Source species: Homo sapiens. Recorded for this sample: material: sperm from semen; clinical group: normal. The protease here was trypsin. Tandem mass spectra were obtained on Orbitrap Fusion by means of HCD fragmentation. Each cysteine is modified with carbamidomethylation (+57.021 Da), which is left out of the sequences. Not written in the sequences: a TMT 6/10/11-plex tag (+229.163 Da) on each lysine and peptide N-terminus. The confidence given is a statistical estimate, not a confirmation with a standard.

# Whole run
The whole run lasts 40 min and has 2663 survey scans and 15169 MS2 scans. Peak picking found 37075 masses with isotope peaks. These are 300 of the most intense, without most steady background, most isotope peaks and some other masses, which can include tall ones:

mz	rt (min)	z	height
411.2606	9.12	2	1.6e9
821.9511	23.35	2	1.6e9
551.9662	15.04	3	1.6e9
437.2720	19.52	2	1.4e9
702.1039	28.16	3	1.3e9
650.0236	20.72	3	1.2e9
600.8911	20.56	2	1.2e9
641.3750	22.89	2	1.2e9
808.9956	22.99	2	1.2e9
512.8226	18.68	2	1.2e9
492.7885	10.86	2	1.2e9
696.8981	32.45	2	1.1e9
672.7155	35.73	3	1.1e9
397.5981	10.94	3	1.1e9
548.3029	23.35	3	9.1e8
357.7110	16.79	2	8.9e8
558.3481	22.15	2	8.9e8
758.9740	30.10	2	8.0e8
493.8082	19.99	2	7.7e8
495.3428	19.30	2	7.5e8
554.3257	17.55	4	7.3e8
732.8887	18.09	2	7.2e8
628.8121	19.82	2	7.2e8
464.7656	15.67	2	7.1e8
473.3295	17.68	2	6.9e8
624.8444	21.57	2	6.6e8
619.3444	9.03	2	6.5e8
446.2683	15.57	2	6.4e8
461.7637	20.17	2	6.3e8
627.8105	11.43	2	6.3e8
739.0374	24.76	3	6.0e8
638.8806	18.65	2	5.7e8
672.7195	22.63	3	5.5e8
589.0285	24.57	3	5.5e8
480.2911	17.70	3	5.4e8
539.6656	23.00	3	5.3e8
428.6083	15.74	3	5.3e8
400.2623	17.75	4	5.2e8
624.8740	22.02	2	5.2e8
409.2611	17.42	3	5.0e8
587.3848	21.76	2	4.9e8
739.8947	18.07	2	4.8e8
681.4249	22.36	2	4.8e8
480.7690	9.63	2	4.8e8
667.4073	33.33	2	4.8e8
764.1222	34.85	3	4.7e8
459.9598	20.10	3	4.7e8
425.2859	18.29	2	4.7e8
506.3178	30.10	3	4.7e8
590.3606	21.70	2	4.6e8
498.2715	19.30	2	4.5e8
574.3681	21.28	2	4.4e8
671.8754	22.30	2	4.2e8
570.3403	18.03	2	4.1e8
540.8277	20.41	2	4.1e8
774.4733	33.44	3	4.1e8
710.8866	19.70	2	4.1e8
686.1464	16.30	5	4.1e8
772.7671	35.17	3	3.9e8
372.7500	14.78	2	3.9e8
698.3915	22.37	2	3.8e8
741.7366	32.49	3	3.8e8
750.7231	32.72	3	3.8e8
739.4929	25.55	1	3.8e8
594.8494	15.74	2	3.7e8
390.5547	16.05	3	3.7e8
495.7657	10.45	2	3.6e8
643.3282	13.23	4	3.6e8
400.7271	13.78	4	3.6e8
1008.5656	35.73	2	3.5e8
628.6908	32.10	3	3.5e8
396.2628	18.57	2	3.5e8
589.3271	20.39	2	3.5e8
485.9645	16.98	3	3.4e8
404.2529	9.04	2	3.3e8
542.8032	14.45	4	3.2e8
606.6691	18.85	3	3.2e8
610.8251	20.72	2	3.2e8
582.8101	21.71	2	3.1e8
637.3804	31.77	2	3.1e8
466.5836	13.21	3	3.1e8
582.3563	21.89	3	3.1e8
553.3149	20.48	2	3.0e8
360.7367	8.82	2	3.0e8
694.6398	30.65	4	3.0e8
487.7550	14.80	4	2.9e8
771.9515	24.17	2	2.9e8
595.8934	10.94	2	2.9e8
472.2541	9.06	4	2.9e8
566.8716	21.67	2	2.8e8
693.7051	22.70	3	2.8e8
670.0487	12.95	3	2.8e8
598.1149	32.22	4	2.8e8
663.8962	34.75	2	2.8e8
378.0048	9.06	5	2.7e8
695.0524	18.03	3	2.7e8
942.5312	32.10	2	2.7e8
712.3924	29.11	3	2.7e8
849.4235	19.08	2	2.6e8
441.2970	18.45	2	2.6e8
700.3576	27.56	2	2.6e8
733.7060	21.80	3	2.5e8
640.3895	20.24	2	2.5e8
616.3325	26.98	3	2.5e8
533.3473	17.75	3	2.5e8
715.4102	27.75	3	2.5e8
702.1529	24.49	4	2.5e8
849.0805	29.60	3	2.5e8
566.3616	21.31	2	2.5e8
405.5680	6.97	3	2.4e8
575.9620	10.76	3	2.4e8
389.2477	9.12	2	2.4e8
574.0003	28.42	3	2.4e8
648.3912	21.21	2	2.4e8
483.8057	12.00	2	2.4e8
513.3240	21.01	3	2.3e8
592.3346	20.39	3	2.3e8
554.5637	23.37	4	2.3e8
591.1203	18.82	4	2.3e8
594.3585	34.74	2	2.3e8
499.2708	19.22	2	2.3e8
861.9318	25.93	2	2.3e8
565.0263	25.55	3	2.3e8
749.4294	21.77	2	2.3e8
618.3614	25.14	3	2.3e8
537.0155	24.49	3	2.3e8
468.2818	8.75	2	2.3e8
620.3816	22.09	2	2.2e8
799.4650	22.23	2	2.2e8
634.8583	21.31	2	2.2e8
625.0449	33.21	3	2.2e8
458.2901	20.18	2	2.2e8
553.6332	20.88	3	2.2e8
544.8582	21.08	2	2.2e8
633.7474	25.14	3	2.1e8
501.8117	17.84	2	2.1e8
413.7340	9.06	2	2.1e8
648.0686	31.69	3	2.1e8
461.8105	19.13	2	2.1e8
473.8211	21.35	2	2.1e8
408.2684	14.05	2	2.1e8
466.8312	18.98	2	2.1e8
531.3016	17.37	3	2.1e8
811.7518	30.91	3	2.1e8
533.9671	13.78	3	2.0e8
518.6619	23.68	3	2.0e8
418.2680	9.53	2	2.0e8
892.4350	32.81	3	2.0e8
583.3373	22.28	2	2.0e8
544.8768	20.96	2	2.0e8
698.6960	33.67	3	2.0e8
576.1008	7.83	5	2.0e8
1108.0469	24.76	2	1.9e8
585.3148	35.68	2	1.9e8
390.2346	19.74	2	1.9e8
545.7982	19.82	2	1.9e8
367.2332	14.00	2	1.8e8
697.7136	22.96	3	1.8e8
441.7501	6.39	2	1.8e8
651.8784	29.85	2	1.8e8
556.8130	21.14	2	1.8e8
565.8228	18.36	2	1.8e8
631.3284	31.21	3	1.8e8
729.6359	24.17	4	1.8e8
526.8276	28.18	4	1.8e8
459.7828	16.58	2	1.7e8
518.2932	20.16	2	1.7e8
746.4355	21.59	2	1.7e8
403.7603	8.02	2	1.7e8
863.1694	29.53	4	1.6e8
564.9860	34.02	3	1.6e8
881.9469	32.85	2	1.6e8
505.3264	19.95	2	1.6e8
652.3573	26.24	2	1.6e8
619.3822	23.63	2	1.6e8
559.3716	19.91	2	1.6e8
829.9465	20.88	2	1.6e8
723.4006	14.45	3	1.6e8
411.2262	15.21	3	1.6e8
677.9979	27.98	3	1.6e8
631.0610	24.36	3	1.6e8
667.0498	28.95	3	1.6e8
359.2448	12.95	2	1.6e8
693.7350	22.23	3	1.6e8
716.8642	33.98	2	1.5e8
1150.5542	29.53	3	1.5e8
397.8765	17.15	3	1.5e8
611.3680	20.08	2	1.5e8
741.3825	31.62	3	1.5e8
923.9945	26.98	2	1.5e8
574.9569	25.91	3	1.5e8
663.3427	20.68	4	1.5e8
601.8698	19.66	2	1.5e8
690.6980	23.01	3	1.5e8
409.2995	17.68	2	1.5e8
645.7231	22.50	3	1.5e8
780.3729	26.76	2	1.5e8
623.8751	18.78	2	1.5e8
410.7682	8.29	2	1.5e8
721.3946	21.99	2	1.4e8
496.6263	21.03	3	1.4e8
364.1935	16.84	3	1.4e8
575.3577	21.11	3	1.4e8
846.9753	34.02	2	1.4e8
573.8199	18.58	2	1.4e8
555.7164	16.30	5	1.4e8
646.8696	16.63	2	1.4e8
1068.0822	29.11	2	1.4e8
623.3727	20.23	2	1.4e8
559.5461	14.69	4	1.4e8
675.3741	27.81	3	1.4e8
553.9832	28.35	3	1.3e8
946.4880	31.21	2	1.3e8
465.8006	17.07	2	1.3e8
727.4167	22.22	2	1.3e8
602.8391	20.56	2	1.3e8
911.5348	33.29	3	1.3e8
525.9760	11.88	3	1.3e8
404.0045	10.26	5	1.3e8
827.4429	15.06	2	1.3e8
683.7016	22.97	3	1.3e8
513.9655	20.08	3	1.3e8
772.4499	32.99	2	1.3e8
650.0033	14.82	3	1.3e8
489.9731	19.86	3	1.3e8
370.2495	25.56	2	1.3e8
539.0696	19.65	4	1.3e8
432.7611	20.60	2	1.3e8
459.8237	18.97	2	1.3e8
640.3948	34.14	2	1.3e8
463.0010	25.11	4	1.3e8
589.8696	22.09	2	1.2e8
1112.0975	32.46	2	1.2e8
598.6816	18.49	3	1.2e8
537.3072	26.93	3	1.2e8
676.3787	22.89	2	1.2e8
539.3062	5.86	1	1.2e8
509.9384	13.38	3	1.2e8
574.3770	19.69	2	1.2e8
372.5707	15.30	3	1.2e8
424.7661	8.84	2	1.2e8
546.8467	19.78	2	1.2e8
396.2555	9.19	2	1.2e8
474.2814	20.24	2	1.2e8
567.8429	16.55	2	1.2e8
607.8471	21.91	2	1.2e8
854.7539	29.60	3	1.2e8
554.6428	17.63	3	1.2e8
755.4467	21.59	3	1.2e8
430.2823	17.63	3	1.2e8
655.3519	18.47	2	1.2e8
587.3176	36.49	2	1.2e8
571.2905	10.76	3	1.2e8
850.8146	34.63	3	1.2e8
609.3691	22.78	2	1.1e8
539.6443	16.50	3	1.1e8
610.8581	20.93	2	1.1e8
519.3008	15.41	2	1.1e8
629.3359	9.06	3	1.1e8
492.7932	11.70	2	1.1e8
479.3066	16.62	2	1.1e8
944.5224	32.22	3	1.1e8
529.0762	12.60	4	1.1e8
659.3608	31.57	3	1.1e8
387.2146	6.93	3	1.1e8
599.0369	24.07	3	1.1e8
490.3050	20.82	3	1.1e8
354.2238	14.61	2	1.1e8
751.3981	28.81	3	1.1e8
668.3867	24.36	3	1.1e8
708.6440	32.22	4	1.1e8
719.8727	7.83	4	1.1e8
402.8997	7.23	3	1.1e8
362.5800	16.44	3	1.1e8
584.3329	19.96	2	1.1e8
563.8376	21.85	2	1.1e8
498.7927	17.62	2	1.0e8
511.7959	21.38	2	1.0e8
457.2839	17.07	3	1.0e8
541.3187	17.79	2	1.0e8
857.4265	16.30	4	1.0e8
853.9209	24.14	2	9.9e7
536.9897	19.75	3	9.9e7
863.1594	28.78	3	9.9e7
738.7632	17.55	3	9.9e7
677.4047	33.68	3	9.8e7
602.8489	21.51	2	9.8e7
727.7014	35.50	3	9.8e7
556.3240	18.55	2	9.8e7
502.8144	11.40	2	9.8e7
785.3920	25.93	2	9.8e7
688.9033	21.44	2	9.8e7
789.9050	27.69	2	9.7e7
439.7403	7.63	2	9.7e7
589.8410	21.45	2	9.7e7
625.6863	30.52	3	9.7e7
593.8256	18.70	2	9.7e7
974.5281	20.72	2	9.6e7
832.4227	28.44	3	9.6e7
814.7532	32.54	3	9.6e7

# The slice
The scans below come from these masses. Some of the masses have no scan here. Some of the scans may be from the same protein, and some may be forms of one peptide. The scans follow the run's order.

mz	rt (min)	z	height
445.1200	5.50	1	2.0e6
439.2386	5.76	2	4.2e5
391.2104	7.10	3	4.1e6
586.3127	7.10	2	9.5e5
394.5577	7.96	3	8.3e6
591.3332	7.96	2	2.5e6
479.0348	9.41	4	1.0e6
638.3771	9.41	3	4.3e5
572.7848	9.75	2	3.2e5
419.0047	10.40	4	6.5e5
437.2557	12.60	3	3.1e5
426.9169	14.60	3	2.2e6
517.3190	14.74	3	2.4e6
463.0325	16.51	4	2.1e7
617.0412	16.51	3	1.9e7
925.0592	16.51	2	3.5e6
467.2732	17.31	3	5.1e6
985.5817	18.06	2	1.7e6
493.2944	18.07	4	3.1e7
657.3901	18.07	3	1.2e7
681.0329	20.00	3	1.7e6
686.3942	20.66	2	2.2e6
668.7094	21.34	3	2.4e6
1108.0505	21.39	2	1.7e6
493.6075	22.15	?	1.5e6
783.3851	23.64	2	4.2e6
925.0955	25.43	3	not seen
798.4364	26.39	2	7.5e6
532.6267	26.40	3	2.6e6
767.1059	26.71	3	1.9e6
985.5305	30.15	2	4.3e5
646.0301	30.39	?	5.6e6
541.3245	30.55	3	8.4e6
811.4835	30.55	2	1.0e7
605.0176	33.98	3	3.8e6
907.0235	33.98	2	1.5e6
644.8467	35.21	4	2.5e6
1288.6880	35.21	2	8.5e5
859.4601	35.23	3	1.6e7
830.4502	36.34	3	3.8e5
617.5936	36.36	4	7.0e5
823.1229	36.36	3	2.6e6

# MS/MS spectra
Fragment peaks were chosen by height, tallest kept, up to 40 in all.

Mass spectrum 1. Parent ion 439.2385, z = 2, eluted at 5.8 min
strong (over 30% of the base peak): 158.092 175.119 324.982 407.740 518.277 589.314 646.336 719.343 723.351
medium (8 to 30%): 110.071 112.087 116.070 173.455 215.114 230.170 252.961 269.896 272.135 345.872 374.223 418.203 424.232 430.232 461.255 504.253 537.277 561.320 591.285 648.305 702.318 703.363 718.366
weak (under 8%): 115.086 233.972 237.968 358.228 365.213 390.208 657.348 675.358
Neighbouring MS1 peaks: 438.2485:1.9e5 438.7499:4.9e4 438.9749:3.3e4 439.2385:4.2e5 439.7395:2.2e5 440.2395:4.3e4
Peptide: GSSGAGGR, probability 0.99
Peak assignments:
m/z 112.087: immonium R-NH3
m/z 158.092: y1-NH3
m/z 175.119: y1
m/z 215.114: y2-NH3
m/z 230.170: whole tag
m/z 272.135: y3-NH3
m/z 374.223: b2
m/z 430.232: prec-H2O^2+
m/z 461.255: b3
m/z 504.253: y6
m/z 518.277: b4
m/z 561.320: a5
m/z 589.314: b5
m/z 591.285: y7
m/z 646.336: b6
m/z 675.358: a7
m/z 703.363: b7

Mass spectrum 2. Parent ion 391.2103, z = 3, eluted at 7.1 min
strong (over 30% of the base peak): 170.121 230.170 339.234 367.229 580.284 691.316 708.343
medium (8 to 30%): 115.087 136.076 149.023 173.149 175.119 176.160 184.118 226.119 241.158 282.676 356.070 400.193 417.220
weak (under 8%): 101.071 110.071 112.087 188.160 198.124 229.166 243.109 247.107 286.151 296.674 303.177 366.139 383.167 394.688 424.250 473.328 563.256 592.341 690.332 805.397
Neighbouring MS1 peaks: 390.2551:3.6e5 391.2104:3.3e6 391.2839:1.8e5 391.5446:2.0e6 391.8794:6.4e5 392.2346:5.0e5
Peptide: HPQYNQR, probability 0.99
Peak assignments:
m/z 101.071: immonium Q
m/z 110.071: immonium H
m/z 112.087: immonium R-NH3
m/z 136.076: immonium Y
m/z 175.119: y1
m/z 184.118: b1^2+
m/z 198.124: internal PQ-CO
m/z 226.119: internal PQ
m/z 230.170: whole tag
m/z 243.109: internal NQ
m/z 286.151: y2-NH3
m/z 296.674: b3^2+
m/z 303.177: y2
m/z 339.234: a1
m/z 367.229: b1
m/z 394.688: y6-NH3^2+
m/z 400.193: y3-NH3
m/z 417.220: y3
m/z 563.256: y4-NH3
m/z 580.284: y4
m/z 592.341: b3
m/z 691.316: y5-NH3
m/z 708.343: y5
m/z 805.397: y6

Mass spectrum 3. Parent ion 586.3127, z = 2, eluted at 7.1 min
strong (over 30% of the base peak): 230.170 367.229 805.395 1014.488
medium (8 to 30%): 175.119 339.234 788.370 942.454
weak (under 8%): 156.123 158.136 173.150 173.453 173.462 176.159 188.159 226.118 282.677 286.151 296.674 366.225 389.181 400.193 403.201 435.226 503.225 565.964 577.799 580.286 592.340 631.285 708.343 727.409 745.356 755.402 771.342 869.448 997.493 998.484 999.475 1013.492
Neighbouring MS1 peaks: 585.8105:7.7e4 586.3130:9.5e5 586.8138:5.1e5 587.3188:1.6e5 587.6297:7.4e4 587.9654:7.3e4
Same neutral mass as scan 2, in a different charge state and at about the same time. Shared peaks include that scan's b1, b3, y1, y4, y5 and y6.
Peptide: HPQYNQR, probability 0.99
Peak assignments:
m/z 175.119: y1
m/z 226.118: internal PQ
m/z 230.170: whole tag
m/z 286.151: y2-NH3
m/z 339.234: a1
m/z 367.229: b1
m/z 389.181: internal PQY
m/z 400.193: y3-NH3
m/z 403.201: y6^2+
m/z 435.226: b5^2+
m/z 503.225: internal PQYN
m/z 577.799: prec-NH3^2+
m/z 580.286: y4
m/z 592.340: b3
m/z 631.285: internal PQYNQ
m/z 708.343: y5
m/z 727.409: a4
m/z 755.402: b4
m/z 788.370: y6-NH3
m/z 805.395: y6
m/z 869.448: b5

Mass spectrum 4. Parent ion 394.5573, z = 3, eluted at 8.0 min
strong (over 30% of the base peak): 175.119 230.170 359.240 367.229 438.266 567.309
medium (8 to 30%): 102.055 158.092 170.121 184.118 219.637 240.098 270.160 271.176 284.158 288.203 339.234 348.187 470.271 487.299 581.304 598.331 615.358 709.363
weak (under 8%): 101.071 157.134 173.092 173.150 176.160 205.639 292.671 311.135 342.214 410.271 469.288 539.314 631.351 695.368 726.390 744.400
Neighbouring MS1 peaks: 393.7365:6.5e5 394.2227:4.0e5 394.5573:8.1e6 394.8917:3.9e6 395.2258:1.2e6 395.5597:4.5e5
Peptide: HAEQQALR, probability 0.99
Peak assignments:
m/z 101.071: immonium Q
m/z 102.055: immonium E
m/z 158.092: y1-NH3
m/z 175.119: y1
m/z 184.118: b1^2+
m/z 219.637: b2^2+
m/z 230.170: whole tag
m/z 271.176: y2-NH3
m/z 284.158: b3^2+
m/z 288.203: y2
m/z 339.234: a1
m/z 342.214: y3-NH3
m/z 348.187: b4^2+
m/z 359.240: y3
m/z 367.229: b1
m/z 410.271: a2
m/z 438.266: b2
m/z 469.288: y4-H2O
m/z 470.271: y4-NH3
m/z 487.299: y4
m/z 539.314: a3
m/z 567.309: b3
m/z 598.331: y5-NH3
m/z 615.358: y5
m/z 695.368: b4
m/z 726.390: y6-H2O
m/z 744.400: y6

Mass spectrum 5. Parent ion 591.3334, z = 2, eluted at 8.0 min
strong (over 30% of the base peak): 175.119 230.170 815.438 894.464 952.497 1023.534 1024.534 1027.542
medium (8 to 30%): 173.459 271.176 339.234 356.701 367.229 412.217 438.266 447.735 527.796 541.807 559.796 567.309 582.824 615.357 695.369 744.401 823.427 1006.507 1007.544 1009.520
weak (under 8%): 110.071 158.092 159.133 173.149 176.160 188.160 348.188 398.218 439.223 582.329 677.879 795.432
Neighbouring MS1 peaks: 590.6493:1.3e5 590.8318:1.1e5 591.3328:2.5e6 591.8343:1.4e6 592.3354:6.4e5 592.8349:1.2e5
Same neutral mass as scan 4, in a different charge state and at about the same time. The peaks in common include scan 4's b1, b2, b3, b4, b4^2+, y1, y5 and y6.
Peptide: HAEQQALR, probability 0.99
Peak assignments:
m/z 110.071: immonium H
m/z 158.092: y1-NH3
m/z 175.119: y1
m/z 230.170: whole tag
m/z 271.176: y2-NH3
m/z 339.234: a1
m/z 348.188: b4^2+
m/z 367.229: b1
m/z 412.217: b5^2+
m/z 438.266: b2
m/z 439.223: b6-NH3^2+
m/z 447.735: b6^2+
m/z 567.309: b3
m/z 582.329: prec-H2O^2+
m/z 582.824: prec-NH3^2+
m/z 615.357: y5
m/z 695.369: b4
m/z 744.401: y6
m/z 795.432: a5
m/z 815.438: y7
m/z 823.427: b5
m/z 894.464: b6
m/z 1007.544: b7

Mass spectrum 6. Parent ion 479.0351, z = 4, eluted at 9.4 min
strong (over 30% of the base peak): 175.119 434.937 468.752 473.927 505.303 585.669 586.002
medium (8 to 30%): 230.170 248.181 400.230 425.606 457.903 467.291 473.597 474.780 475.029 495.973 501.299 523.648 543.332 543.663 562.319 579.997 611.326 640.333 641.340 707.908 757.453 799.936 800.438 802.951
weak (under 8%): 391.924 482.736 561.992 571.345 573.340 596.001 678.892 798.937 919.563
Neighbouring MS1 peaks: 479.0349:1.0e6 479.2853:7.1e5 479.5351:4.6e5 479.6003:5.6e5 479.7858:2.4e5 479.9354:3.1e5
Peptide: DKKNEPNPQR, probability 0.98
Peak assignments:
m/z 175.119: y1
m/z 230.170: whole tag
m/z 391.924: b4^3+
m/z 400.230: y3
m/z 434.937: b5^3+
m/z 467.291: b6^3+
m/z 474.780: prec-NH3^4+
m/z 475.029: prec-NH3^4+ isotope
m/z 505.303: b7^3+
m/z 523.648: y9^3+
m/z 611.326: y5
m/z 757.453: b7^2+

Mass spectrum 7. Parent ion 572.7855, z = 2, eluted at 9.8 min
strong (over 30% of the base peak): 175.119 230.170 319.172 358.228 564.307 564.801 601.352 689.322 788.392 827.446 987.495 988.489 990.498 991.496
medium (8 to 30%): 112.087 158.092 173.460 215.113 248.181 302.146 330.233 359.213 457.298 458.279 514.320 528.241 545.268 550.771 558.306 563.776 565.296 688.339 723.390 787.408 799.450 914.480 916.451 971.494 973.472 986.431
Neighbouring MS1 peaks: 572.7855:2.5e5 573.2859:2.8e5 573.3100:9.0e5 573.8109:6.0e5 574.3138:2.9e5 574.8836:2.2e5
Peptide: TTYQCSR, probability 0.90
Peak assignments:
m/z 112.087: immonium R-NH3
m/z 158.092: y1-NH3
m/z 175.119: y1
m/z 230.170: whole tag
m/z 563.776: prec-H2O^2+
m/z 723.390: b4

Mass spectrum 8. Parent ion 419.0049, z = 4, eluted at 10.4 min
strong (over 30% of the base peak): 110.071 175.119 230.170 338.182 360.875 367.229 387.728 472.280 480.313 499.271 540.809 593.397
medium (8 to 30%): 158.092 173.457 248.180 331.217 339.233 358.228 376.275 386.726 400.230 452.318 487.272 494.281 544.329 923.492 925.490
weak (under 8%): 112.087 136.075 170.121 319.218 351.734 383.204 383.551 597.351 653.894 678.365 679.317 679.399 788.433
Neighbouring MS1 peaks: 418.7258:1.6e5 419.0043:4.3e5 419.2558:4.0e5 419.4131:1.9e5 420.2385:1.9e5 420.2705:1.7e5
Peptide: HLLHGKEPQR, probability 0.99
Peak assignments:
m/z 110.071: immonium H
m/z 112.087: immonium R-NH3
m/z 158.092: y1-NH3
m/z 175.119: y1
m/z 230.170: whole tag
m/z 339.233: a1
m/z 360.875: y7^3+
m/z 367.229: b1
m/z 383.204: y3-NH3
m/z 400.230: y3
m/z 452.318: a2
m/z 472.280: y6^2+
m/z 480.313: b2
m/z 540.809: y7^2+
m/z 544.329: internal GKE
m/z 593.397: b3
m/z 597.351: y8^2+
m/z 653.894: y9^2+

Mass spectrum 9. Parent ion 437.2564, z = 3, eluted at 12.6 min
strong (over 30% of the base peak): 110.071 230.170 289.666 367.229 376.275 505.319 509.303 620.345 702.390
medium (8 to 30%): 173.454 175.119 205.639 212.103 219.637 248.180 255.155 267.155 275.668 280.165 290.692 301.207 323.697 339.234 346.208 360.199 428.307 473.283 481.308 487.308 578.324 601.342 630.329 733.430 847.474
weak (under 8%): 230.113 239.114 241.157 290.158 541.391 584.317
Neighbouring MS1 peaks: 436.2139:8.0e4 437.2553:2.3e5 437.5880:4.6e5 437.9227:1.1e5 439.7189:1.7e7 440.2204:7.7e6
Peptide: AHAVTQLANR, probability 0.99
Peak assignments:
m/z 110.071: immonium H
m/z 175.119: y1
m/z 219.637: b2^2+
m/z 230.170: whole tag
m/z 255.155: b3^2+
m/z 301.207: b1
m/z 346.208: b5-H2O^2+
m/z 360.199: y3
m/z 473.283: y4
m/z 481.308: a3
m/z 509.303: b3
m/z 584.317: y5-NH3
m/z 601.342: y5
m/z 702.390: y6

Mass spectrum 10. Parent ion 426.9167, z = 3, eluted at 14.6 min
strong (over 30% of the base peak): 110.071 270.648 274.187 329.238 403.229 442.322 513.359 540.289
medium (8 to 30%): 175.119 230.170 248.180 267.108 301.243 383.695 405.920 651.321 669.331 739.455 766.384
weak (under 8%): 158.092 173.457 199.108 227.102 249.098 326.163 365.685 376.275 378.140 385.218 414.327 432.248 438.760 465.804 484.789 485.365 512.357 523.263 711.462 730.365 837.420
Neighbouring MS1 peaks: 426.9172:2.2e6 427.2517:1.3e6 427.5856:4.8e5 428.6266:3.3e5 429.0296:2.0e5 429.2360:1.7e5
Peptide: VLAPEHEVR, probability 0.99
Peak assignments:
m/z 110.071: immonium H
m/z 158.092: y1-NH3
m/z 175.119: y1
m/z 199.108: internal PE-CO
m/z 227.102: internal PE
m/z 230.170: whole tag
m/z 249.098: internal EH-H2O
m/z 267.108: internal EH
m/z 270.648: y4^2+
m/z 274.187: y2
m/z 301.243: a1
m/z 326.163: y5-H2O^2+
m/z 329.238: b1
m/z 383.695: y6^2+
m/z 385.218: y3-H2O
m/z 403.229: y3
m/z 414.327: a2
m/z 438.760: b6^2+
m/z 442.322: b2
m/z 485.365: a3
m/z 513.359: b3
m/z 523.263: y4-NH3
m/z 540.289: y4
m/z 651.321: y5-H2O
m/z 669.331: y5
m/z 711.462: a5
m/z 739.455: b5
m/z 766.384: y6
m/z 837.420: y7

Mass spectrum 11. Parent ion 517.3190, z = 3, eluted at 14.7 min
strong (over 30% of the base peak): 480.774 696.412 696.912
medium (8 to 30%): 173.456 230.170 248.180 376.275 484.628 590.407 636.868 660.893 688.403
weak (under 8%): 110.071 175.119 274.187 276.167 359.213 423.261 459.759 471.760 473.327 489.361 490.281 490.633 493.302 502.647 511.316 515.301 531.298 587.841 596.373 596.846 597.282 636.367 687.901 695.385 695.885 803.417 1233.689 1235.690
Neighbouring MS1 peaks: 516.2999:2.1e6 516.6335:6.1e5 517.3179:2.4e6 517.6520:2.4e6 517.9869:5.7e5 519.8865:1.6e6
Peptide: EKEDTIK, probability 0.99
Peak assignments:
m/z 230.170: whole tag
m/z 359.213: b1
m/z 376.275: y1
m/z 423.261: b3^2+
m/z 480.774: b4^2+
m/z 489.361: y2
m/z 511.316: prec-H2O^3+
m/z 531.298: b5^2+
m/z 587.841: b6^2+
m/z 590.407: y3
m/z 596.373: y6^2+
m/z 688.403: y4-NH3

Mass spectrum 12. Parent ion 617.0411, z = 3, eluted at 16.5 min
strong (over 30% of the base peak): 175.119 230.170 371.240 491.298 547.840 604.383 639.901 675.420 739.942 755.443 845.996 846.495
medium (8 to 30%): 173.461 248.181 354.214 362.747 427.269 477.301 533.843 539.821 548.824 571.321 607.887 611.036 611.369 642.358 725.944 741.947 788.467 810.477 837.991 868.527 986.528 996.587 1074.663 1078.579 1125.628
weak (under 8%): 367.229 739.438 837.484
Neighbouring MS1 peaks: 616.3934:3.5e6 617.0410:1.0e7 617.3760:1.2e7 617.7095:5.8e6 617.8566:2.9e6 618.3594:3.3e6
Peptide: HKEQLLAAEPVR, probability 0.99
Peak assignments:
m/z 175.119: y1
m/z 230.170: whole tag
m/z 354.214: y3-NH3
m/z 362.747: b2^2+
m/z 367.229: b1
m/z 371.240: y3
m/z 427.269: b3^2+
m/z 491.298: b4^2+
m/z 547.840: b5^2+
m/z 571.321: y5
m/z 604.383: b6^2+
m/z 611.036: prec-H2O^3+
m/z 611.369: prec-NH3^3+
m/z 639.901: b7^2+
m/z 642.358: y6
m/z 675.420: b8^2+
m/z 739.942: b9^2+
m/z 741.947: y11^2+
m/z 755.443: y7
m/z 788.467: b10^2+
m/z 868.527: y8
m/z 996.587: y9
m/z 1125.628: y10

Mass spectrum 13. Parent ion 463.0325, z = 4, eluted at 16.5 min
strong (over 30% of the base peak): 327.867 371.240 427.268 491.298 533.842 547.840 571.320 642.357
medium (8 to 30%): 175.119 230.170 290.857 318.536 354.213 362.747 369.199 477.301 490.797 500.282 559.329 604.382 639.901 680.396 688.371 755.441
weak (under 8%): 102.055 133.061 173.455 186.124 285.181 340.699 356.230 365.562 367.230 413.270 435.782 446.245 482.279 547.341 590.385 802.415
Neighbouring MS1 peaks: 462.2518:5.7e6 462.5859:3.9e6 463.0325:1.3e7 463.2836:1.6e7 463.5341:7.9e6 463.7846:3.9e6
The same neutral mass as scan 12, at another charge and at about the same time. Recurring here: scan 12's b5^2+, b6^2+, b7^2+, y1, y3, y5, y6 and y7.
Peptide: HKEQLLAAEPVR, probability 0.99
Peak assignments:
m/z 102.055: immonium E
m/z 175.119: y1
m/z 186.124: y3^2+
m/z 230.170: whole tag
m/z 285.181: b3^3+
m/z 327.867: b4^3+
m/z 354.213: y3-NH3
m/z 362.747: b2^2+
m/z 365.562: b5^3+
m/z 367.230: b1
m/z 371.240: y3
m/z 427.268: b3^2+
m/z 491.298: b4^2+
m/z 500.282: y4
m/z 547.840: b5^2+
m/z 571.320: y5
m/z 604.382: b6^2+
m/z 639.901: b7^2+
m/z 642.357: y6
m/z 755.441: y7
Likely co-fragmented peptide: DTLENTIGHR (3+), giving y3 369.199, b2 446.245, b3 559.329, b4 688.371, b5 802.415

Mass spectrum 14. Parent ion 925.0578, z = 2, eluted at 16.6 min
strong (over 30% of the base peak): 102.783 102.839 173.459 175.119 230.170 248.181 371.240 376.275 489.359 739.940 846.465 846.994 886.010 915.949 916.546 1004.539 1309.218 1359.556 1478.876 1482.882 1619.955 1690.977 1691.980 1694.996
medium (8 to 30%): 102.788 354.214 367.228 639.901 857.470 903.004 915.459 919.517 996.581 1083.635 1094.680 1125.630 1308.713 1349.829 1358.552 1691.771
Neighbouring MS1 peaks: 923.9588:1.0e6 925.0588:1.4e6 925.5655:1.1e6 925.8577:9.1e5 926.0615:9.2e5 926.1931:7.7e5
Same neutral mass as scan 13, in a different charge state and at about the same time. Shared peaks include scan 13's b1, b7^2+, y1 and y3.
Peptide: HKEQLLAAEPVR, probability 0.99
Peak assignments:
m/z 175.119: y1
m/z 230.170: whole tag
m/z 354.214: y3-NH3
m/z 367.228: b1
m/z 371.240: y3
m/z 639.901: b7^2+
m/z 739.940: b9^2+
m/z 916.546: prec-NH3^2+
m/z 996.581: y9
m/z 1094.680: b5
m/z 1125.630: y10
m/z 1349.829: b8
m/z 1478.876: b9
m/z 1482.882: y11

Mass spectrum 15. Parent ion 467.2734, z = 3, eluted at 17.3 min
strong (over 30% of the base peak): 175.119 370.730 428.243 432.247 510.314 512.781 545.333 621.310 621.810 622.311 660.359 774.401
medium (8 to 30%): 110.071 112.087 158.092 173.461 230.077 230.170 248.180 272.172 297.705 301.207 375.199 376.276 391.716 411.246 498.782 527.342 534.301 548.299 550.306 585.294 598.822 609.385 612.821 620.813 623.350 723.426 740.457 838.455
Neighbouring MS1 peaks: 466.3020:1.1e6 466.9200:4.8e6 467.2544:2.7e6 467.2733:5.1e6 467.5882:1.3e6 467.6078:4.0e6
Peptide: AMLN(deam)NVVRPR, probability 0.99
Peak assignments:
m/z 112.087: immonium R-NH3
m/z 158.092: y1-NH3
m/z 175.119: y1
m/z 230.077: internal N(deam)N
m/z 230.170: whole tag
m/z 272.172: y2
m/z 301.207: b1
m/z 370.730: y6^2+
m/z 411.246: y3-NH3
m/z 428.243: y7^2+
m/z 432.247: b2
m/z 510.314: y4-NH3
m/z 527.342: y4
m/z 545.333: b3
m/z 550.306: y9^2+
m/z 609.385: y5-NH3
m/z 660.359: b4
m/z 723.426: y6-NH3
m/z 740.457: y6
m/z 774.401: b5
m/z 838.455: y7-NH3

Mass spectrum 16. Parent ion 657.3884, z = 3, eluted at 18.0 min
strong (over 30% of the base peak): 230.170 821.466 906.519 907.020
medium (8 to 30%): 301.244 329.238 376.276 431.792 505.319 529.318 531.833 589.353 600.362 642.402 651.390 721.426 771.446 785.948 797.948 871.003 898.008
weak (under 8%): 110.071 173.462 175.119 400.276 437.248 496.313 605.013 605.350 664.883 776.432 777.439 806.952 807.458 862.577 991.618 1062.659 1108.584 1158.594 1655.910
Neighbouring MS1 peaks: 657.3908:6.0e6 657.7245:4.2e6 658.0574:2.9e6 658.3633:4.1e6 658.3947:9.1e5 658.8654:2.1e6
Peptide: VAEIEHAEKEK, probability 0.99
Peak assignments:
m/z 110.071: immonium H
m/z 230.170: whole tag
m/z 301.244: a1
m/z 329.238: b1
m/z 376.276: y1
m/z 400.276: b2
m/z 431.792: y3^2+
m/z 496.313: y4^2+
m/z 505.319: y2
m/z 529.318: b3
m/z 531.833: y5^2+
m/z 600.362: y6^2+
m/z 642.402: b4
m/z 651.390: prec-H2O^3+
m/z 664.883: y7^2+
m/z 721.426: y8^2+
m/z 771.446: b5
m/z 777.439: y9-NH3^2+
m/z 785.948: y9^2+
m/z 797.948: b10^2+
m/z 821.466: y10^2+
m/z 862.577: y3
m/z 991.618: y4
m/z 1062.659: y5
m/z 1108.584: b8

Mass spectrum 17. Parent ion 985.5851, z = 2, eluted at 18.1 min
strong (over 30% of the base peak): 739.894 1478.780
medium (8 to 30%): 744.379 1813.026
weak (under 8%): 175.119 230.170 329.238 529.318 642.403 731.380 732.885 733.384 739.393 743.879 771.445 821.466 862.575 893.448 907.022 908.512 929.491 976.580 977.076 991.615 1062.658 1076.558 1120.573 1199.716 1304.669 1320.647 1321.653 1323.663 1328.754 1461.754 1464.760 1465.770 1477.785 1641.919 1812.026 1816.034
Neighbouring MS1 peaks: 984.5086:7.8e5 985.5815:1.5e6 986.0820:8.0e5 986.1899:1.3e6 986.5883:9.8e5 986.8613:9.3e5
The same neutral mass as scan 16, in a different charge state and at about the same time. Recurring here: that scan's b1, b3, b4, b5, y3, y4, y5 and y10^2+.
Peptide: VAEIEHAEKEK, probability 0.90
Peak assignments:
m/z 230.170: whole tag
m/z 329.238: b1
m/z 529.318: b3
m/z 642.403: b4
m/z 771.445: b5
m/z 821.466: y10^2+
m/z 862.575: y3
m/z 908.512: b6
m/z 976.580: prec-H2O^2+
m/z 977.076: prec-NH3^2+
m/z 991.615: y4
m/z 1062.658: y5
m/z 1199.716: y6
m/z 1328.754: y7
m/z 1641.919: y10

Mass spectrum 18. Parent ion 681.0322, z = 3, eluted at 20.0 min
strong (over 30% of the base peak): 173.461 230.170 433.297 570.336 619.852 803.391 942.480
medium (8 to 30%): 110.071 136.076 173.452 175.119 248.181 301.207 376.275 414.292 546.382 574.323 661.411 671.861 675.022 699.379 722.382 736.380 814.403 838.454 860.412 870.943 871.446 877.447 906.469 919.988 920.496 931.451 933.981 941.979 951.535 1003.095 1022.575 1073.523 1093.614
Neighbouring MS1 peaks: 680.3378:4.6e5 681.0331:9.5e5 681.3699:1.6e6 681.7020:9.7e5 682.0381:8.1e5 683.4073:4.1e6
Peptide: ALCGGDGAAALREPGAGLR, probability 0.99
Peak assignments:
m/z 175.119: y1
m/z 230.170: whole tag
m/z 301.207: b1
m/z 414.292: b2
m/z 570.336: y6
m/z 574.323: b3
m/z 619.852: y13^2+
m/z 671.861: b12^2+
m/z 675.022: prec-H2O^3+
m/z 699.379: y7
m/z 736.380: b13^2+
m/z 803.391: b6
m/z 814.403: y17^2+
m/z 838.454: y8-NH3
m/z 860.412: b7
m/z 870.943: y18^2+
m/z 871.446: y18^2+ isotope
m/z 877.447: b17^2+
m/z 931.451: b8
m/z 933.981: b18^2+
m/z 951.535: y9-NH3
m/z 1022.575: y10-NH3
m/z 1073.523: b10
m/z 1093.614: y11-NH3

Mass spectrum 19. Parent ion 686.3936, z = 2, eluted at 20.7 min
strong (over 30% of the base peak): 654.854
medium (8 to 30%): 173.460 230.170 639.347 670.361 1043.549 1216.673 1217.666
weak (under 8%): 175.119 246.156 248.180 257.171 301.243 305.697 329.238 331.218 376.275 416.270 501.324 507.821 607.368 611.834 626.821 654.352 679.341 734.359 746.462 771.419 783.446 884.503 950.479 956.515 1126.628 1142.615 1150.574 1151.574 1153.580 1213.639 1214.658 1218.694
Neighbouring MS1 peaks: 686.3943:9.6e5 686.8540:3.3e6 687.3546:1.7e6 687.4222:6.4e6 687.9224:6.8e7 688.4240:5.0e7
Peptide: VSPNSGLLEAR, probability 0.99
Peak assignments:
m/z 175.119: y1
m/z 230.170: whole tag
m/z 246.156: y2
m/z 301.243: a1
m/z 329.238: b1
m/z 416.270: b2
m/z 771.419: b6
m/z 884.503: b7
m/z 956.515: y9
m/z 1043.549: y10
m/z 1126.628: b9

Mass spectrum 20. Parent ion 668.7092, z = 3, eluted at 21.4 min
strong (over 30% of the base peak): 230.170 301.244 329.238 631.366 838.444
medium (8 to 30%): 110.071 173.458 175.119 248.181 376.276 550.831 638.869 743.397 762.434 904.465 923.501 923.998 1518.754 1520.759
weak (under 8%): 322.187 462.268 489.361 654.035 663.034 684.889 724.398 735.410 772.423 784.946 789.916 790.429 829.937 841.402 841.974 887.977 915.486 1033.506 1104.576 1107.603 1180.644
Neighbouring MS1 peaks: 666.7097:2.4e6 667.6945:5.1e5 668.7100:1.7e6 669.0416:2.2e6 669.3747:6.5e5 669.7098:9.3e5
Peptide: VPMADKPGNTVNFR, probability 0.99
Peak assignments:
m/z 175.119: y1
m/z 230.170: whole tag
m/z 301.244: a1
m/z 322.187: y2
m/z 329.238: b1
m/z 550.831: b6^2+
m/z 631.366: y9^2+
m/z 663.034: prec-NH3^3+
m/z 684.889: b9^2+
m/z 724.398: y11^2+
m/z 735.410: b10^2+
m/z 743.397: b5
m/z 772.423: internal PMADK
m/z 784.946: b11^2+
m/z 789.916: y12^2+
m/z 829.937: y13-NH3^2+
m/z 838.444: y13^2+
m/z 841.974: b12^2+
m/z 904.465: y8

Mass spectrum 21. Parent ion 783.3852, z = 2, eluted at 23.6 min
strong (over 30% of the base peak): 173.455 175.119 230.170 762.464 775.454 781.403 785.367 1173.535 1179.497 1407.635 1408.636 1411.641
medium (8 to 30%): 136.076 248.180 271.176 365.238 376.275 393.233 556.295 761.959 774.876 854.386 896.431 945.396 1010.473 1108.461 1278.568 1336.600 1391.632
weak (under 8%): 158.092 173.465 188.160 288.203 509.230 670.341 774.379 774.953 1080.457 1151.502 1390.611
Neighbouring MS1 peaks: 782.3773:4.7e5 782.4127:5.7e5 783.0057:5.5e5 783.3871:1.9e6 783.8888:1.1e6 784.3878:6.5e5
Peptide: YYNDCYAVLR, probability 0.99
Peak assignments:
m/z 136.076: immonium Y
m/z 158.092: y1-NH3
m/z 175.119: y1
m/z 230.170: whole tag
m/z 271.176: y2-NH3
m/z 288.203: y2
m/z 365.238: a1
m/z 393.233: b1
m/z 556.295: b2
m/z 670.341: b3
m/z 774.379: prec-H2O^2+
m/z 774.876: prec-NH3^2+
m/z 781.403: y6
m/z 785.367: b4
m/z 896.431: y7
m/z 945.396: b5
m/z 1010.473: y8
m/z 1108.461: b6
m/z 1151.502: a7
m/z 1173.535: y9
m/z 1179.497: b7
m/z 1278.568: b8

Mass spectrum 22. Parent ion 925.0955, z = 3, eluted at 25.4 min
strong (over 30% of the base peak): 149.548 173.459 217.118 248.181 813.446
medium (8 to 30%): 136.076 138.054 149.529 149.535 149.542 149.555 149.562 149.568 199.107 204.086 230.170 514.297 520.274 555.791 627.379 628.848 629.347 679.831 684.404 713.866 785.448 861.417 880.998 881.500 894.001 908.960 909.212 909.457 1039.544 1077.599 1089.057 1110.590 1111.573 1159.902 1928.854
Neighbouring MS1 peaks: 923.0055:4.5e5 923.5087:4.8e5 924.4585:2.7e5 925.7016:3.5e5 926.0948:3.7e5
Peptide: FHLGEPEASTQFM(ox)TQNYQDSPT, probability 0.90
Peak assignments:
m/z 136.076: immonium Y
m/z 199.107: y2-H2O
m/z 217.118: y2
m/z 230.170: whole tag
m/z 514.297: b2
m/z 520.274: b7^2+
m/z 555.791: b8^2+
m/z 627.379: b3
m/z 684.404: b4
m/z 713.866: b11^2+
m/z 785.448: a5
m/z 813.446: b5
m/z 1039.544: b7
m/z 1110.590: b8

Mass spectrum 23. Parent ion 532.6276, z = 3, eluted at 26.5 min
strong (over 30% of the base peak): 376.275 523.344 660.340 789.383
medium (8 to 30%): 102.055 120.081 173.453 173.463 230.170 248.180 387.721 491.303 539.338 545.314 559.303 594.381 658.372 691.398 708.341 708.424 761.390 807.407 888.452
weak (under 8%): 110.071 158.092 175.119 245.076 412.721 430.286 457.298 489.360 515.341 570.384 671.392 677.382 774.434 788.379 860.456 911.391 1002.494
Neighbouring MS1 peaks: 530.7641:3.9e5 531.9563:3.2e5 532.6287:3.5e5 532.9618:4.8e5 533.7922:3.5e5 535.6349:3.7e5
Peptide: SLDDEVNAFK, probability 0.99
Peak assignments:
m/z 102.055: immonium E
m/z 120.081: immonium F
m/z 230.170: whole tag
m/z 245.076: internal DE
m/z 376.275: y1
m/z 430.286: b2
m/z 523.344: y2
m/z 545.314: b3
m/z 594.381: y3
m/z 660.340: b4
m/z 691.398: y4-NH3
m/z 708.424: y4
m/z 761.390: a5
m/z 789.383: b5
m/z 860.456: a6
m/z 888.452: b6
m/z 1002.494: b7

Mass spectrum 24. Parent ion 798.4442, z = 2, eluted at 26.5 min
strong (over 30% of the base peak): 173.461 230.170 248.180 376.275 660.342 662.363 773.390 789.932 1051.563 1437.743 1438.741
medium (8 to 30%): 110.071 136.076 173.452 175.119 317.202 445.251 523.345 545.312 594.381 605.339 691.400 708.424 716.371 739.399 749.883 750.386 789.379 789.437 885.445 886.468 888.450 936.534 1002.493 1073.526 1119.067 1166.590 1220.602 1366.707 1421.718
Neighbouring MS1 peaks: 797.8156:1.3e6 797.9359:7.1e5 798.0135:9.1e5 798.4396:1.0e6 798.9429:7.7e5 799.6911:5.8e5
Same neutral mass as scan 23, at another charge and at about the same time. Recurring here: scan 23's b4, b5, b6, b7, y1, y2, y3 and y4.
Peptide: SLDDEVNAFK, probability 0.90
Peak assignments:
m/z 230.170: whole tag
m/z 317.202: b1
m/z 376.275: y1
m/z 523.345: y2
m/z 545.312: b3
m/z 594.381: y3
m/z 660.342: b4
m/z 691.400: y4-NH3
m/z 708.424: y4
m/z 789.379: b5
m/z 789.437: prec-H2O^2+
m/z 789.932: prec-NH3^2+
m/z 888.450: b6
m/z 936.534: y6
m/z 1002.493: b7
m/z 1051.563: y7
m/z 1073.526: b8
m/z 1166.590: y8
m/z 1220.602: b9

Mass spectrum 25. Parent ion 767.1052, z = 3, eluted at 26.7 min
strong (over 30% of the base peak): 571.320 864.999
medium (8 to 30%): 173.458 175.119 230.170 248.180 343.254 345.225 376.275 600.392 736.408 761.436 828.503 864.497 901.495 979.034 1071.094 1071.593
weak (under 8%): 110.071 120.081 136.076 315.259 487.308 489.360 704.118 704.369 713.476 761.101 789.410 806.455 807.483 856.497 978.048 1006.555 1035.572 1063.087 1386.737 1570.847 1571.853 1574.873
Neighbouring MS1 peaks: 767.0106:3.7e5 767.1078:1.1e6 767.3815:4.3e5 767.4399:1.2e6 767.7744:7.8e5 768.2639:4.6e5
Peptide: IGSLIDVNQSKDPEGLR, probability 0.99
Peak assignments:
m/z 175.119: y1
m/z 230.170: whole tag
m/z 315.259: a1
m/z 343.254: b1
m/z 345.225: y3
m/z 487.308: b3
m/z 571.320: y5
m/z 600.392: b4
m/z 713.476: b5
m/z 736.408: y11^2+
m/z 761.101: prec-H2O^3+
m/z 761.436: prec-NH3^3+
m/z 807.483: b11^2+
m/z 828.503: b6
m/z 864.999: b12^2+
m/z 978.048: b14^2+
m/z 979.034: y16^2+
m/z 1006.555: b15^2+

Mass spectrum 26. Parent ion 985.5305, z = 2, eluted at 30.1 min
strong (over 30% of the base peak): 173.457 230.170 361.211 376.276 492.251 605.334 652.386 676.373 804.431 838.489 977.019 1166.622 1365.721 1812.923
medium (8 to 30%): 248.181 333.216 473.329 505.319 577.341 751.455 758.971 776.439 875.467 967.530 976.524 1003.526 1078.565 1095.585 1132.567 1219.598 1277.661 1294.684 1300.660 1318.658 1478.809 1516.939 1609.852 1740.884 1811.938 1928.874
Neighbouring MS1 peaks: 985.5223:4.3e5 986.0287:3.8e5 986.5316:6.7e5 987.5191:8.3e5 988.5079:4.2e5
Peptide: MMLAQAQESVFEK, probability 0.99
Peak assignments:
m/z 230.170: whole tag
m/z 333.216: a1
m/z 361.211: b1
m/z 376.276: y1
m/z 492.251: b2
m/z 505.319: y2
m/z 577.341: a3
m/z 605.334: b3
m/z 652.386: y3
m/z 676.373: b4
m/z 751.455: y4
m/z 776.439: a5
m/z 804.431: b5
m/z 838.489: y5
m/z 875.467: b6
m/z 967.530: y6
m/z 976.524: prec-H2O^2+
m/z 977.019: prec-NH3^2+
m/z 1003.526: b7
m/z 1078.565: y7-NH3
m/z 1095.585: y7
m/z 1132.567: b8
m/z 1166.622: y8
m/z 1219.598: b9
m/z 1277.661: y9-NH3
m/z 1294.684: y9
m/z 1300.660: b10-H2O
m/z 1318.658: b10
m/z 1365.721: y10
m/z 1478.809: y11
m/z 1609.852: y12

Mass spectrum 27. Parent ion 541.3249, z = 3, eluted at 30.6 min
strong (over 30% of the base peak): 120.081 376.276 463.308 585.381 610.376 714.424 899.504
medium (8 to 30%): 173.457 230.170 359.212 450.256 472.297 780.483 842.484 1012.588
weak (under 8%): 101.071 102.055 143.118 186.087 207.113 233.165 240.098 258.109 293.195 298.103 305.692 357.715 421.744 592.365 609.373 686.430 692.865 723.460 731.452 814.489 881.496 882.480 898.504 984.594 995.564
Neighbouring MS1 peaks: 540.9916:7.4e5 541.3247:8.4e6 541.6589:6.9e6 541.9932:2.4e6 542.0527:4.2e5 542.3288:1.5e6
Peptide: EILEQGLFSK, probability 0.99
Peak assignments:
m/z 101.071: immonium Q
m/z 102.055: immonium E
m/z 120.081: immonium F
m/z 186.087: internal QG
m/z 230.170: whole tag
m/z 240.098: internal EQ-H2O
m/z 258.109: internal EQ
m/z 305.692: y3^2+
m/z 359.212: b1
m/z 376.276: y1
m/z 463.308: y2
m/z 472.297: b2
m/z 585.381: b3
m/z 592.365: y3-H2O
m/z 610.376: y3
m/z 686.430: a4
m/z 714.424: b4
m/z 723.460: y4
m/z 780.483: y5
m/z 814.489: a5
m/z 842.484: b5
m/z 881.496: b6-H2O
m/z 882.480: b6-NH3
m/z 899.504: b6
m/z 984.594: a7
m/z 995.564: b7-NH3
m/z 1012.588: b7

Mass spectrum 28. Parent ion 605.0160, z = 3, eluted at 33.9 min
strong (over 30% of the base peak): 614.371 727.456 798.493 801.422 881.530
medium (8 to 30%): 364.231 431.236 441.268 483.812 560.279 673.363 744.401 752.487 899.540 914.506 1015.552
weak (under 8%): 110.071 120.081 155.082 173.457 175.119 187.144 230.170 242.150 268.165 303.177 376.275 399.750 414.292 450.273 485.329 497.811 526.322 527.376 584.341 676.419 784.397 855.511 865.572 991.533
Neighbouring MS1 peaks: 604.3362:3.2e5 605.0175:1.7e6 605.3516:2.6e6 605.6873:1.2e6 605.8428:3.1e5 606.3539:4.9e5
Peptide: LAAELATLGALEQQR, probability 0.99
Peak assignments:
m/z 175.119: y1
m/z 230.170: whole tag
m/z 242.150: internal LGA
m/z 303.177: y2
m/z 414.292: b2
m/z 431.236: y3
m/z 485.329: b3
m/z 560.279: y4
m/z 614.371: b4
m/z 673.363: y5
m/z 727.456: b5
m/z 744.401: y6
m/z 784.397: y7-NH3
m/z 798.493: b6
m/z 801.422: y7
m/z 881.530: b7-H2O
m/z 899.540: b7
m/z 914.506: y8
m/z 1015.552: y9

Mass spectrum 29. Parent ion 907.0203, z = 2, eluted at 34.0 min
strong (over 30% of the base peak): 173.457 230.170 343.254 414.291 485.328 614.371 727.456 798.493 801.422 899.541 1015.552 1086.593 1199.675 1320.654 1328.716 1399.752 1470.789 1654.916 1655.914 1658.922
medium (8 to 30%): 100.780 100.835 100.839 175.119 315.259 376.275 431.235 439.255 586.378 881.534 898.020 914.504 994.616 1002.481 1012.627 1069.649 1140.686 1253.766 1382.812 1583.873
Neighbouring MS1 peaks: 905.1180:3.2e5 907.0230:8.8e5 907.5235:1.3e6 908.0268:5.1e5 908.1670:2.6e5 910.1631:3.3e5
Same neutral mass as scan 28, at another charge and at about the same time. Shared peaks include scan 28's b5, b6, b7, y1, y3, y7, y8 and y9.
Peptide: LAAELATLGALEQQR, probability 0.99
Peak assignments:
m/z 175.119: y1
m/z 230.170: whole tag
m/z 315.259: a1
m/z 343.254: b1
m/z 414.291: b2
m/z 431.235: y3
m/z 485.328: b3
m/z 586.378: a4
m/z 614.371: b4
m/z 727.456: b5
m/z 798.493: b6
m/z 801.422: y7
m/z 881.534: b7-H2O
m/z 898.020: prec-H2O^2+
m/z 899.541: b7
m/z 914.504: y8
m/z 994.616: b8-H2O
m/z 1012.627: b8
m/z 1015.552: y9
m/z 1069.649: b9
m/z 1086.593: y10
m/z 1140.686: b10
m/z 1199.675: y11
m/z 1253.766: b11
m/z 1328.716: y12
m/z 1382.812: b12
m/z 1399.752: y13
m/z 1470.789: y14

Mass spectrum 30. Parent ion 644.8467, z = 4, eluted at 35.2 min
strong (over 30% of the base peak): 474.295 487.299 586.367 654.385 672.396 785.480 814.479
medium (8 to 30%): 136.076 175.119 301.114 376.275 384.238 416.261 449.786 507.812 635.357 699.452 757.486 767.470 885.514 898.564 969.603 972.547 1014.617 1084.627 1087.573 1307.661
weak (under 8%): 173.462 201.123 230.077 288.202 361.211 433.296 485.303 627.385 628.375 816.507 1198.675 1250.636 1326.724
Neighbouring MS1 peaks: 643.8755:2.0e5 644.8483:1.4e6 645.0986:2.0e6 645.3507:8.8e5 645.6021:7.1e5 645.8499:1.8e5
Peptide: MLPTIIADNAGYDSADLVAQLR, probability 0.99
Peak assignments:
m/z 136.076: immonium Y
m/z 175.119: y1
m/z 230.077: internal DN
m/z 288.202: y2
m/z 301.114: internal ADN
m/z 361.211: b1
m/z 416.261: y3
m/z 474.295: b2
m/z 487.299: y4
m/z 586.367: y5
m/z 654.385: b4-H2O
m/z 672.396: b4
m/z 699.452: y6
m/z 757.486: a5
m/z 767.470: b5-H2O
m/z 785.480: b5
m/z 814.479: y7
m/z 885.514: y8
m/z 898.564: b6
m/z 969.603: b7
m/z 972.547: y9
m/z 1084.627: b8
m/z 1087.573: y10
m/z 1198.675: b9
m/z 1250.636: y11
m/z 1307.661: y12
m/z 1326.724: b11

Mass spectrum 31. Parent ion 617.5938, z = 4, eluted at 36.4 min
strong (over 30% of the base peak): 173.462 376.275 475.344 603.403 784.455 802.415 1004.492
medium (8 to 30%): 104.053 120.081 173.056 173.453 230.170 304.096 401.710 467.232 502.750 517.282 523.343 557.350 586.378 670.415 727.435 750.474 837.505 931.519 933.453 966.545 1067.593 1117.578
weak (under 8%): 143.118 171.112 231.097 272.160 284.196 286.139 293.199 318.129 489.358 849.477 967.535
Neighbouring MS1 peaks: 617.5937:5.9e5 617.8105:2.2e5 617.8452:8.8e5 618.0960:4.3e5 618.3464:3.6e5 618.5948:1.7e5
Peptide: EGTIGDMAILGITESFQVK, probability 0.99
Peak assignments:
m/z 104.053: immonium M
m/z 120.081: immonium F
m/z 143.118: internal IG-CO
m/z 171.112: internal IG
m/z 173.056: internal GD
m/z 230.170: whole tag
m/z 231.097: internal TE
m/z 272.160: internal GTI
m/z 284.196: internal ILG
m/z 286.139: internal IGD
m/z 304.096: internal GDM
m/z 318.129: internal TES
m/z 376.275: y1
m/z 475.344: y2
m/z 517.282: b3
m/z 586.378: y3-NH3
m/z 603.403: y3
m/z 750.474: y4
m/z 802.415: b6
m/z 837.505: y5
m/z 933.453: b7
m/z 966.545: y6
m/z 967.535: y16-NH3^2+
m/z 1004.492: b8
m/z 1067.593: y7
m/z 1117.578: b9

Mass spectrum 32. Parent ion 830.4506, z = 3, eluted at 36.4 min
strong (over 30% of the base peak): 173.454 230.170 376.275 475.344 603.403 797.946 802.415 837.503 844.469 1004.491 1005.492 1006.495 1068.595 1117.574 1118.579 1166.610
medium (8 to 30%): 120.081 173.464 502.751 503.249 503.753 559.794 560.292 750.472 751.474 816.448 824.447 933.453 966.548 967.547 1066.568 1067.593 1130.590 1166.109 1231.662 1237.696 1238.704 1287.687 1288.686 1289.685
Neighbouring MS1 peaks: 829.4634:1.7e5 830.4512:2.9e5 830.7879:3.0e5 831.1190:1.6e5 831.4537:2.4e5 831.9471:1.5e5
Peptide: unassigned

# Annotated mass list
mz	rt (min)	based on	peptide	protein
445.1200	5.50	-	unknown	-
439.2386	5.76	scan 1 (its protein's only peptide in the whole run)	GSSGAGGR	H2AB1 (or a close relative) (rests on one peptide)
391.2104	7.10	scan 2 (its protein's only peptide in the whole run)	HPQYNQR	CTSG (rests on one peptide)
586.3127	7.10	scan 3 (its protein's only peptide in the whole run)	HPQYNQR	CTSG (rests on one peptide)
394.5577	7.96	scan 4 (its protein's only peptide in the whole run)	HAEQQALR	CARM1 (rests on one peptide)
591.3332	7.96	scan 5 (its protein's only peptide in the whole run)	HAEQQALR	CARM1 (rests on one peptide)
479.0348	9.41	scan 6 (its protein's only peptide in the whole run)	DKKNEPNPQR	B4GALT1 (rests on one peptide)
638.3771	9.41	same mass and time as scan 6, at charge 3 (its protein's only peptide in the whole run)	DKKNEPNPQR	B4GALT1 (rests on one peptide)
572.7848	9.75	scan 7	TTYQCSR	CCDC168
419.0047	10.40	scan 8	HLLHGKEPQR	CCDC168
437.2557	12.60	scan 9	AHAVTQLANR	CCT2
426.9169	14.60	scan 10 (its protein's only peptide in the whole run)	VLAPEHEVR	IFT43 (rests on one peptide)
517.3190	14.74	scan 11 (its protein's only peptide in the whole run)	EKEDTIK	EPS15 (rests on one peptide)
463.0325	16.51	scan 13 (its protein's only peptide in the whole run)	HKEQLLAAEPVR	UBXN6 (rests on one peptide)
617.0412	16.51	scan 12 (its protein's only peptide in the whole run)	HKEQLLAAEPVR	UBXN6 (rests on one peptide)
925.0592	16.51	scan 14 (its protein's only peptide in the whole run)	HKEQLLAAEPVR	UBXN6 (rests on one peptide)
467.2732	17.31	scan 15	AMLN(deam)NVVRPR	HTATIP2
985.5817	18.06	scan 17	VAEIEHAEKEK	CCT2
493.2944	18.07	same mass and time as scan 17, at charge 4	VAEIEHAEKEK	CCT2
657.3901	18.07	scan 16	VAEIEHAEKEK	CCT2
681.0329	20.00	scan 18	ALCGGDGAAALREPGAGLR	FAM98C
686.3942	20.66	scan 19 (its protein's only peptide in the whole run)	VSPNSGLLEAR	DLEC1 (rests on one peptide)
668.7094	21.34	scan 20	VPMADKPGNTVNFR	EIF4G3
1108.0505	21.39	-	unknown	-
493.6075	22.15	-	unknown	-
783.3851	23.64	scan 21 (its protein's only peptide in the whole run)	YYNDCYAVLR	PICK1 (rests on one peptide)
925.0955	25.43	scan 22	FHLGEPEASTQFM(ox)TQNYQDSPT	PEBP4
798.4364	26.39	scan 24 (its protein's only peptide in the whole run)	SLDDEVNAFK	SEPTIN6 (rests on one peptide)
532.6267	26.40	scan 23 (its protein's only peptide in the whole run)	SLDDEVNAFK	SEPTIN6 (rests on one peptide)
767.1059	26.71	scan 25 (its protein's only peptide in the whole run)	IGSLIDVNQSKDPEGLR	MAGOHB (or a close relative) (rests on one peptide)
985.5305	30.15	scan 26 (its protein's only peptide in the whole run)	MMLAQAQESVFEK	RHPN2 (rests on one peptide)
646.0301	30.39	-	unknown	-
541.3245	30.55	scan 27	EILEQGLFSK	HTATIP2
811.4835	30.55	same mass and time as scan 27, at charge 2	EILEQGLFSK	HTATIP2
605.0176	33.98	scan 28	LAAELATLGALEQQR	FAM98C
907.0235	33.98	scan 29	LAAELATLGALEQQR	FAM98C
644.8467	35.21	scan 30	MLPTIIADNAGYDSADLVAQLR	CCT2
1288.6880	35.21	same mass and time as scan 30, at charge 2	MLPTIIADNAGYDSADLVAQLR	CCT2
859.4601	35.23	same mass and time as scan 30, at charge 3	MLPTIIADNAGYDSADLVAQLR	CCT2
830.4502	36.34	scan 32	unknown	-
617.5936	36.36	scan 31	EGTIGDMAILGITESFQVK	CCT2
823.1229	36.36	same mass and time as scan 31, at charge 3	EGTIGDMAILGITESFQVK	CCT2

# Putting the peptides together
- Scans 7 and 8: 2 peptides of Leucine-rich repeat transmembrane protein CCDC168 (CCDC168, Q8NDH2). These scans cover residues 269-275 and 3822-3831 of its 7081 residues.
- Scans 9, 16, 17, 30 and 31: 4 peptides of T-complex protein 1 subunit beta (CCT2, P78371). These scans cover residues 264-274, 418-427, 445-466 and 482-500 of its 535 residues.
- Scans 15 and 27: 2 peptides of Protein HTATIP2 (HTATIP2, Q9BUP3). These scans cover residues 37-46 and 209-218 of its 242 residues.
- Scans 18, 28 and 29: 2 peptides of Protein FAM98C (FAM98C, Q17RN3). These scans cover residues 46-60 and 96-114 of its 349 residues.